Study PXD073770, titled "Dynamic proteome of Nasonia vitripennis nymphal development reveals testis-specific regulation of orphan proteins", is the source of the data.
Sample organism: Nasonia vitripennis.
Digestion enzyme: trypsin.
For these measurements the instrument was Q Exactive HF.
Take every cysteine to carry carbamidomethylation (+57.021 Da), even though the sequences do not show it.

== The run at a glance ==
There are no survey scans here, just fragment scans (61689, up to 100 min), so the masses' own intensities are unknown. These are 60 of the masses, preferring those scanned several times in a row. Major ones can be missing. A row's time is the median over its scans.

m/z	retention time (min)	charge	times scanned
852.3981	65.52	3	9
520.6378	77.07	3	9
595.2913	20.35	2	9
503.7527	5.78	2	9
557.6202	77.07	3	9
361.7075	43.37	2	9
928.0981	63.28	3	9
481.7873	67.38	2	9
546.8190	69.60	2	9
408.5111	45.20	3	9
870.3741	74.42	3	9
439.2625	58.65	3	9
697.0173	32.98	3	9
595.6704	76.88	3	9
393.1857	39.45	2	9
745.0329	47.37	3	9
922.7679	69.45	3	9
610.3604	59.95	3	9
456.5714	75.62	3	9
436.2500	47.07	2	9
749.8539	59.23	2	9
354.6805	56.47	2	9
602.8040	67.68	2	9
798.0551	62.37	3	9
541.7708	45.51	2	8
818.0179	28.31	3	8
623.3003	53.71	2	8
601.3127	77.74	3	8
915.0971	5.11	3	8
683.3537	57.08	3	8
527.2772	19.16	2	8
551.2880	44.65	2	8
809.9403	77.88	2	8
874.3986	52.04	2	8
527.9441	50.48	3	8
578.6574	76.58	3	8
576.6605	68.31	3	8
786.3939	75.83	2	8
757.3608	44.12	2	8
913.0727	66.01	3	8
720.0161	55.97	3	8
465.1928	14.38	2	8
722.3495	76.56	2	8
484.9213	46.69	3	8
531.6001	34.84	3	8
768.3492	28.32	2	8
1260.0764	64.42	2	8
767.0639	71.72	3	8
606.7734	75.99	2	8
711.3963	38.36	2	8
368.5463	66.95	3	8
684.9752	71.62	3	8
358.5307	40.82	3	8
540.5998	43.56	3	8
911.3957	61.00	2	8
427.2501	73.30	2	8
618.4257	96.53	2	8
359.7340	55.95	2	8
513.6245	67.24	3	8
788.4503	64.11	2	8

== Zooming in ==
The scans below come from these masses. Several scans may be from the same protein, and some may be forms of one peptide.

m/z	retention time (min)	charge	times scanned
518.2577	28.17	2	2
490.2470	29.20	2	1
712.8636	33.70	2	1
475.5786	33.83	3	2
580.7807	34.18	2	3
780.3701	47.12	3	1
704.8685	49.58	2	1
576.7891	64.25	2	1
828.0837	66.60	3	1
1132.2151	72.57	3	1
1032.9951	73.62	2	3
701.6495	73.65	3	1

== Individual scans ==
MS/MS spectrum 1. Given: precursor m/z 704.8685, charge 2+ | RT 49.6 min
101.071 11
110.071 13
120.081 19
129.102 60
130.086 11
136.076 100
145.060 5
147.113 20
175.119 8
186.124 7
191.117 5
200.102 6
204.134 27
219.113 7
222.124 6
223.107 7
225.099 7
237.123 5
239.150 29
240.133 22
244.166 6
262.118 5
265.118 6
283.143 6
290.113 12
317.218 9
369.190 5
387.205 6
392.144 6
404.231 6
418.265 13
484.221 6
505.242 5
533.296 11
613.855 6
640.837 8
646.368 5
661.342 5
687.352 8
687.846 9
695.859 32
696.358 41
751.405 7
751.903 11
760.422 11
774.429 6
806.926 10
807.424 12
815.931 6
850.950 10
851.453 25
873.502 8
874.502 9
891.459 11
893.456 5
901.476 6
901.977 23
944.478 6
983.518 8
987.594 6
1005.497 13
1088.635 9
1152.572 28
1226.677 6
Assigned peaks:
129.10,y1-H2O
696.36,precursor-NH3++
695.86,precursor-H2O++
239.15,b2-H2O
1152.57,y10
204.13,y2
240.13,b2-NH3
147.11,y1
120.08,imm F
418.27,y4
1005.50,y9
130.09,y1-NH3
760.42,y7
891.46,y8
101.07,a1
533.30,y5
317.22,y3
640.84,y11++
186.12,y2-H2O
404.23,b3
387.21,b3-NH3
262.12,FN internal
Candidates, best first:
1) QKFNMNLDTLGK | firm, 99%
Protein: Putative odorant binding protein 9 (OBP09, G8B1L4)
Likely interfering peptide: GSYTAQFEHTIVLRPTCK (3+, m/z 703.36): b2 145.06, y4 505.24, y5 661.34, y6 774.43, y7 873.50

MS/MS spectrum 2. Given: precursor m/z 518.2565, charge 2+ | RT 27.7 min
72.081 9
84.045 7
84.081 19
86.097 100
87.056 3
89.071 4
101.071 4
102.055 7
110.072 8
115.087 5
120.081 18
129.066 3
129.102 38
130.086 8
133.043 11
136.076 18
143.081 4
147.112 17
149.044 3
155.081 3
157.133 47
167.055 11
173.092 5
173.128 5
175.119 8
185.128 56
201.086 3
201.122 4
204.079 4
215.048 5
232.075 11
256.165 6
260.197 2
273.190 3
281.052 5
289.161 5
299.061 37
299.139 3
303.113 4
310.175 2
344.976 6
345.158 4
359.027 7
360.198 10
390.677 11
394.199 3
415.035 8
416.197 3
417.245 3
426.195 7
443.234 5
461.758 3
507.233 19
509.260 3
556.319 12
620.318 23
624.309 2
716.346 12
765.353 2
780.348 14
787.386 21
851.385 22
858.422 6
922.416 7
Assigned peaks:
86.10,imm L/I
185.13,b2
157.13,a2
620.32,y5
851.39,y7
787.39,y7-CH4SO
507.23,y4
780.35,y6
556.32,y5-CH4SO
716.35,y6-CH4SO
232.08,AC internal
390.68,y6++
133.04,imm C(cam)
360.20,y3
175.12,y1
922.42,y8
426.20,y7++
256.17,b3
858.42,y8-CH4SO
289.16,y2
115.09,AA-CO internal
443.23,y4-CH4SO
303.11,AAC internal
204.08,AC-CO internal
345.16,ACL internal
143.08,AA internal
87.06,imm N
394.20,y7-CH4SO++
416.20,b4
Candidates, best first:
1) LAACLM[Oxidation]ANR | firm, 99%
Protein: Putative odorant binding protein 9 (OBP09, G8B1L4)

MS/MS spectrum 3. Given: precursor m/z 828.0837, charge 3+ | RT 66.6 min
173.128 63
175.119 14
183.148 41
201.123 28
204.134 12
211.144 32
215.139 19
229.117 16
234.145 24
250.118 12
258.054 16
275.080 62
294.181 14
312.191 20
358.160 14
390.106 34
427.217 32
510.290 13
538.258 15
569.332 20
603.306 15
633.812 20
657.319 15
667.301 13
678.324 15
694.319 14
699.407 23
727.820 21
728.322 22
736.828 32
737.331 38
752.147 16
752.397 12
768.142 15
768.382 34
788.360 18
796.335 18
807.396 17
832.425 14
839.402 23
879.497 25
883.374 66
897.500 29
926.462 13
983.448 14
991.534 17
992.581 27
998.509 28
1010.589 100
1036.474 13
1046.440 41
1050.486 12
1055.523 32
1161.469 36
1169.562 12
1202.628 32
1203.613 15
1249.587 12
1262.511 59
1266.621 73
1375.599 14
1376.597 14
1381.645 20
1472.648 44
Assigned peaks:
1010.59,b10
883.37,y7
1262.51,y10
1472.65,y12
1046.44,y8
737.33,y12++ iso1
1161.47,y9
736.83,y12++
427.22,PLTD internal
897.50,b9
992.58,b10-H2O
879.50,b9-H2O
699.41,b7
728.32,y12-NH3++
727.82,y12-H2O++
312.19,PTI internal
796.34,y6
538.26,y4
1376.60,y11 iso1
294.18,PTI-H2O internal
1375.60,y11
667.30,y5
Candidates, best first:
1) GTGLLKEPTIPLTDYSEENNYK | firm, 99%
Protein: Lipoprotein (100114783, A0A7M7GDE3)
Likely interfering peptide: NCDPNGPLM[Oxidation]MYISK (2+, m/z 828.37): y2 234.15, b2 275.08, b3 390.11, y4 510.29, y6 788.36, y9 1055.52, y10 1169.56, y11 1266.62, y12 1381.65

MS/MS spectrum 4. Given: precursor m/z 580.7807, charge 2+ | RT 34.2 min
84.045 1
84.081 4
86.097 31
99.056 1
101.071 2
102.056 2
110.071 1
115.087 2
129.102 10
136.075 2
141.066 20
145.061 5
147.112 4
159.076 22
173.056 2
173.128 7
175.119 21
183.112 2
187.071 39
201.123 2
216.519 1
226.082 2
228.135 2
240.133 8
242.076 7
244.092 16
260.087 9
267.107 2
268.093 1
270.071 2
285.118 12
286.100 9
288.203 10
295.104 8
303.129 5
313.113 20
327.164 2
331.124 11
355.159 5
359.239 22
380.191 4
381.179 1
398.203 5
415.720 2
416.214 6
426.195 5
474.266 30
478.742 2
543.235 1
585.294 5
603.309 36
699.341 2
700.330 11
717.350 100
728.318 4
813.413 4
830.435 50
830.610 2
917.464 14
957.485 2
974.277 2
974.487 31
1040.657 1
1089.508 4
Assigned peaks:
717.35,y6
830.44,y7
187.07,b2
603.31,y5
974.49,y9
86.10,imm L/I
474.27,y4
159.08,a2
359.24,y3
175.12,y1
313.11,b4-H2O
244.09,b3
917.46,y8
700.33,y6-NH3
331.12,b4
288.20,y2
260.09,DGS internal
173.13,SL-CO internal
242.08,DGS-H2O internal
426.20,b5-H2O
585.29,y5-H2O
145.06,GS internal
303.13,a4
1089.51,y10
813.41,y7-NH3
226.08,b3-H2O
699.34,y6-H2O
201.12,SL internal
228.14,LN internal
415.72,y7++
183.11,SL-H2O internal
478.74,y9-H2O++
173.06,DG internal
102.06,imm E
84.05,imm E-H2O
Candidates, best first:
1) ADGSLNEDALR | firm, 99%
Protein: Putative odorant binding protein 9 (OBP09, G8B1L4)

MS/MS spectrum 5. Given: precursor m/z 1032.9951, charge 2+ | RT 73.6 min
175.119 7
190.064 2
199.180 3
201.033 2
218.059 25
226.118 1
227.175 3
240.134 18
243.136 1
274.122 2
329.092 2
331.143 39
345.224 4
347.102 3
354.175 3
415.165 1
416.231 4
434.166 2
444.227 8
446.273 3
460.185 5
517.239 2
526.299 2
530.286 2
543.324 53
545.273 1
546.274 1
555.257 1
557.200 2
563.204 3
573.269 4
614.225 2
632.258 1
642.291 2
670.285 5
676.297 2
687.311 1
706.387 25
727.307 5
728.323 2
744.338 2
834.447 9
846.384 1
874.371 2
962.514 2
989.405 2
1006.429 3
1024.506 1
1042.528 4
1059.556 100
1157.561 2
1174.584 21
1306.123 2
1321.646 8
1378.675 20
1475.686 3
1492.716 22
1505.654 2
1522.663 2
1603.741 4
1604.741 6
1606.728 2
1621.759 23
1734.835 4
Assigned peaks:
1059.56,y9
543.32,y5
331.14,b3
706.39,y6
218.06,b2
1621.76,y14
1492.72,y13
1174.58,y10
1378.68,y12
834.45,y7
1321.65,y11
444.23,b4
175.12,y1
1604.74,y14-NH3
727.31,b7-NH3
670.29,b6-NH3
1734.84,y15
1603.74,y14-H2O
416.23,a4
345.22,y3
573.27,b5
1042.53,y9-NH3
199.18,LI-CO internal
354.18,PQQ internal
1006.43,b9
1475.69,y13-NH3
446.27,y4
227.18,LI internal
517.24,PQQY internal
744.34,b7
530.29,y9++
526.30,y5-NH3
874.37,b8-NH3
434.17,NGFD internal
989.41,b9-NH3
274.12,CL internal
1522.66,b13
1157.56,y10-NH3
190.06,a2
226.12,PQ internal
545.27,a5
555.26,b5-H2O
243.14,IE internal
687.31,b6
Candidates, best first:
1) GCLIENGFDPQQYPTGLR | firm, 99%
Protein: Putative odorant binding protein 9 (OBP09, G8B1L4)

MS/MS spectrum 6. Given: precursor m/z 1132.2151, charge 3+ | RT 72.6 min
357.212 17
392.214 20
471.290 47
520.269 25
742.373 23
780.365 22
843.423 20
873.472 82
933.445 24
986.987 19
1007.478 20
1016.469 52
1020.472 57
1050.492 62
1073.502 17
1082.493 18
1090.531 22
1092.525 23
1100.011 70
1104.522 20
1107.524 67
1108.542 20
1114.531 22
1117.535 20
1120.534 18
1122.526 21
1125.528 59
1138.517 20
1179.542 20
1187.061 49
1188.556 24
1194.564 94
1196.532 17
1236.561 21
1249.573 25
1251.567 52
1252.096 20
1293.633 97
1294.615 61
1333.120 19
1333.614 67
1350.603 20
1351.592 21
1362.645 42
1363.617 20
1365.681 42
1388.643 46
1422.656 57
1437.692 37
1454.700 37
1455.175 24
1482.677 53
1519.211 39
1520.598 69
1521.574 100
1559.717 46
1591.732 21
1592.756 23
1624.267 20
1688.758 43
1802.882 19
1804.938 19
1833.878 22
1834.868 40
Assigned peaks: -
Candidates, best first: no peptide assigned

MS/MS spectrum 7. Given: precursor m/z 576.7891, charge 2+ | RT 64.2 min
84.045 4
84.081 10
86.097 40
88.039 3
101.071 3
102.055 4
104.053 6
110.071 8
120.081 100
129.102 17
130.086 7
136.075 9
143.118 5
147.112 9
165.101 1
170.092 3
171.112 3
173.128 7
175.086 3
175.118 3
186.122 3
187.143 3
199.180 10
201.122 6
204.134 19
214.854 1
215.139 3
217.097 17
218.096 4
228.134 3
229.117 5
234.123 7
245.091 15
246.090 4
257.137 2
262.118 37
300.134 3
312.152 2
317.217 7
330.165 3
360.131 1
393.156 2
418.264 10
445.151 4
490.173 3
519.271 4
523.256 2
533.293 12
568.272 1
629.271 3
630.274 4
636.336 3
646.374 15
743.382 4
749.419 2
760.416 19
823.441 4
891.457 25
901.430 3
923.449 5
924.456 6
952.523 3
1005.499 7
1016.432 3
Relative to scan 1, this peptide measures about 256.16 Da lighter. Shared peaks include scan 1's y1, y2, y3, y4, y5, y7, y8 and y9.
Assigned peaks:
120.08,imm F
86.10,imm L/I
262.12,b2
891.46,y8
204.13,y2
760.42,y7
129.10,y1-H2O
245.09,b2-NH3
646.37,y6
533.29,y5
84.08,imm K-NH3
418.26,y4
147.11,y1
1005.50,y9
317.22,y3
130.09,y1-NH3
234.12,a2
104.05,imm M
201.12,LD-CO internal
143.12,LG-CO internal
229.12,LD internal
218.10,NM-CO internal
246.09,NM internal
187.14,TL-CO internal
171.11,LG internal
88.04,imm D
215.14,TL internal
330.17,LDT internal
186.12,y2-H2O
490.17,b4-NH3
228.13,NL internal
312.15,LDT-H2O internal
393.16,b3
568.27,precursor-NH3++
360.13,NMN internal
Candidates, best first:
1) FNMNLDTLGK | firm, 99%
Protein: Putative odorant binding protein 9 (OBP09, G8B1L4)

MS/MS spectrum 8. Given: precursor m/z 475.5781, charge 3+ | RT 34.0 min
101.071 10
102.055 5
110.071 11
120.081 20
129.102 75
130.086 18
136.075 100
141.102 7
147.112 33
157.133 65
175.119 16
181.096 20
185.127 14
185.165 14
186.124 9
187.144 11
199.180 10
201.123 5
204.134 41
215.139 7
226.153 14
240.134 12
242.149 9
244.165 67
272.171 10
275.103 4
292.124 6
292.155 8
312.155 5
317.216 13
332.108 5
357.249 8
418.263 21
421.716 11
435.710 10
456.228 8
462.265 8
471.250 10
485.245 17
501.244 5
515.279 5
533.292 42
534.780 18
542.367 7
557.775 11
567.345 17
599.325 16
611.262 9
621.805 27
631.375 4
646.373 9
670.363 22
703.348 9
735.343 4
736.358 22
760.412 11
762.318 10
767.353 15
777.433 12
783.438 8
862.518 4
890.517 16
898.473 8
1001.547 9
Against scan 1, this peptide measures about 15.99 Da heavier. Recurring here: that scan's y1, y2, y3, y4, y5 and y7.
Assigned peaks:
129.10,y1-H2O
533.29,y5
204.13,y2
147.11,y1
418.26,y4
120.08,b2-H2O++
130.09,y1-NH3
317.22,y3
240.13,b2-NH3
760.41,y7
101.07,a1
762.32,b6-NH3
646.37,y6
186.12,y2-H2O
201.12,y4-NH3++
515.28,y5-H2O
501.24,b4-NH3
Candidates, best first:
1) QKFNM[Oxidation]NLDTLGK | firm, 99%
Protein: Putative odorant binding protein 9 (OBP09, G8B1L4)

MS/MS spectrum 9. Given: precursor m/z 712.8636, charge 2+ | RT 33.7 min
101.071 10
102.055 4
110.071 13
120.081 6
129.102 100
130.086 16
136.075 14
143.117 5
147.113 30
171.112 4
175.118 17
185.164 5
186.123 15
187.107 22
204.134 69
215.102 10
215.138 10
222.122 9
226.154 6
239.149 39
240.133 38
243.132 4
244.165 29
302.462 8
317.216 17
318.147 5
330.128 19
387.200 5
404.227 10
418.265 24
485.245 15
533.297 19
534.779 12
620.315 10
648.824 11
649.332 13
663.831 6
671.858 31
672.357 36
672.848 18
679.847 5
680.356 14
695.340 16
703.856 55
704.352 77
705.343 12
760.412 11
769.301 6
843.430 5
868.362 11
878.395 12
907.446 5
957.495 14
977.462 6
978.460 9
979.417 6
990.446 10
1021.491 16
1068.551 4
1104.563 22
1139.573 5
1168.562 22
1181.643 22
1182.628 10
Same neutral mass as scan 8, in a different charge state and at about the same time. Shared peaks include scan 8's y1, y2, y3, y4, y5 and y7.
Assigned peaks:
129.10,y1-H2O
704.35,precursor-NH3++
204.13,y2
703.86,precursor-H2O++
239.15,b2-H2O
240.13,b2-NH3
147.11,y1
418.27,y4
187.11,y2-NH3
1168.56,y10
1104.56,y10-CH4SO
533.30,y5
317.22,y3
1021.49,y9
130.09,y1-NH3
186.12,y2-H2O
957.50,y9-CH4SO
760.41,y7
648.82,y11++
101.07,a1
215.14,TL internal
404.23,b3
990.45,b8-NH3
120.08,imm F
907.45,y8
143.12,LG-CO internal
387.20,b3-NH3
171.11,LG internal
Candidates, best first:
1) QKFNM[Oxidation]NLDTLGK | firm, 99%
Protein: Putative odorant binding protein 9 (OBP09, G8B1L4)

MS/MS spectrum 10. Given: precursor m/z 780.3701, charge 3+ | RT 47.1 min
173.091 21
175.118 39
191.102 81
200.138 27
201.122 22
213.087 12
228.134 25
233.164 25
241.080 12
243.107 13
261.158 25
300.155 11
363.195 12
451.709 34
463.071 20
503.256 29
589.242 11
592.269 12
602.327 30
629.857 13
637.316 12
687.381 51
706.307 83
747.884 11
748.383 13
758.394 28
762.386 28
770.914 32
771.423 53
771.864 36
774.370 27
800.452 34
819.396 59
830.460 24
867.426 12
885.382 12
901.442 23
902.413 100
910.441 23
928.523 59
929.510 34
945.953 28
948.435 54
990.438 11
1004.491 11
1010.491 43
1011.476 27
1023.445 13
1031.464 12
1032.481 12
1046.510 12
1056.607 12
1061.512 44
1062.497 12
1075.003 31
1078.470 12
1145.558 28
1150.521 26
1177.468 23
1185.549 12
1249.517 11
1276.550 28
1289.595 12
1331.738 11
Assigned peaks:
706.31,y6
819.40,y7
948.44,y8
1061.51,y9
175.12,y1
1276.55,b12
1177.47,b11
592.27,y5
1031.46,b19++
363.20,y3
589.24,b11++
Candidates, best first:
1) ASSLSEEDKDDVLEINNDSTR via the M+2 peak | good, 90%
Protein: Cap-specific mRNA (nucleoside-2'-O-)-methyltransferase 1 (A0A7M7G8T8)

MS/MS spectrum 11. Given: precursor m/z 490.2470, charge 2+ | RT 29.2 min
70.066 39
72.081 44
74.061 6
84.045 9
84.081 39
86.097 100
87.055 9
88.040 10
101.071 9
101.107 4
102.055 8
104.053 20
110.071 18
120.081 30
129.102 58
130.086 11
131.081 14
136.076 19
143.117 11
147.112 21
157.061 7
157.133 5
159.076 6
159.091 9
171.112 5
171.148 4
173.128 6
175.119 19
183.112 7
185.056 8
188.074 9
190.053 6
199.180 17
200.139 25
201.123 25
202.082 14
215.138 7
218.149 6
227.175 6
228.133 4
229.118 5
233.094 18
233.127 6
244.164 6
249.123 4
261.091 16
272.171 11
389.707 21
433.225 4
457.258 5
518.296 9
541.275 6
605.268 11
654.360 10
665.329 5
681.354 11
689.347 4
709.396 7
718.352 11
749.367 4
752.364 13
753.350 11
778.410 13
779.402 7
Assigned peaks:
86.10,imm L/I
70.07,imm P
389.71,y6++
175.12,y1
136.08,imm Y
202.08,b2
778.41,y6
681.35,y5
518.30,y4
87.06,imm N
84.05,imm E-H2O
102.06,imm E
185.06,b2-NH3
74.06,imm T
Candidates, best first:
1) SNPYETIR | firm, 99%
Protein: Cap-specific mRNA (nucleoside-2'-O-)-methyltransferase 1 (A0A7M7G8T8)

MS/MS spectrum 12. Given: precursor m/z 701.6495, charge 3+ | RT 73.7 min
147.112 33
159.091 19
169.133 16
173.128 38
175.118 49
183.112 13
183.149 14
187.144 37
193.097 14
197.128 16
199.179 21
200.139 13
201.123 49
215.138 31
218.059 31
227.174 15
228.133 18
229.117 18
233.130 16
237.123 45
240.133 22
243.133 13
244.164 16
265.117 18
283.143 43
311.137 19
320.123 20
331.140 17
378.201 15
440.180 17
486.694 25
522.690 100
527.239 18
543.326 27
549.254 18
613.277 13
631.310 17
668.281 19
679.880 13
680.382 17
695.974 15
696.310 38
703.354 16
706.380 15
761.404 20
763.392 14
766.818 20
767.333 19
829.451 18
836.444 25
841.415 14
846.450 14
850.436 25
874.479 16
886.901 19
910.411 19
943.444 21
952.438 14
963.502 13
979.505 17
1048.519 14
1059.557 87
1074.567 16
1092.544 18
Assigned peaks:
1059.56,y9
175.12,y1
696.31,precursor-NH3+++ iso1
218.06,b2
543.33,y5
943.44,y16++
886.90,y15++
331.14,b3
695.97,precursor-NH3+++
706.38,y6
Candidates, best first:
1) GCLIENGFDPQQYPTGLR plus a calcium ion in place of two protons (+37.947 Da), site not determined | tentative, 40%
Protein: Putative odorant binding protein 9 (OBP09, G8B1L4), if the peptide is right

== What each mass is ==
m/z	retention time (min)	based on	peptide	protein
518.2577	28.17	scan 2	LAACLM[Oxidation]ANR	OBP09
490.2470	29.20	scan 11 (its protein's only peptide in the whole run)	SNPYETIR	Cap-specific mRNA (nucleoside-2'-O-)-methyltransferase 1 (A0A7M7G8T8) (rests on one peptide)
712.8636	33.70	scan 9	QKFNM[Oxidation]NLDTLGK	OBP09
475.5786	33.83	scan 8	QKFNM[Oxidation]NLDTLGK	OBP09
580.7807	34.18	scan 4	ADGSLNEDALR	OBP09
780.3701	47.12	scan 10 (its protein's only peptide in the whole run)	ASSLSEEDKDDVLEINNDSTR via the M+2 peak	Cap-specific mRNA (nucleoside-2'-O-)-methyltransferase 1 (A0A7M7G8T8) (rests on one peptide)
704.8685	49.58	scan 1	QKFNMNLDTLGK	OBP09
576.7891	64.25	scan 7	FNMNLDTLGK	OBP09
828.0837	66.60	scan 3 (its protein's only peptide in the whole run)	GTGLLKEPTIPLTDYSEENNYK	Lipoprotein (A0A7M7GDE3) (rests on one peptide)
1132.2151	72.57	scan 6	not assigned	-
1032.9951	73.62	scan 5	GCLIENGFDPQQYPTGLR	OBP09
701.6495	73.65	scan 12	GCLIENGFDPQQYPTGLR with a calcium ion in place of two protons (+37.947 Da); the site is not settled (only a guess)	OBP09, if the peptide is right

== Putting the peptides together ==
- Scans 1, 2, 4, 5, 7, 8 and 9: 5 peptides of Putative odorant binding protein 9 (OBP09, G8B1L4). These scans cover residues 31-48, 76-98 and 114-122 of its 124 residues. Scan 12 may belong here too.
- Scans 10 and 11: 2 peptides of Cap-specific mRNA (nucleoside-2'-O-)-methyltransferase 1 (A0A7M7G8T8). These scans cover residues 104-124 and 279-286 of its 893 residues.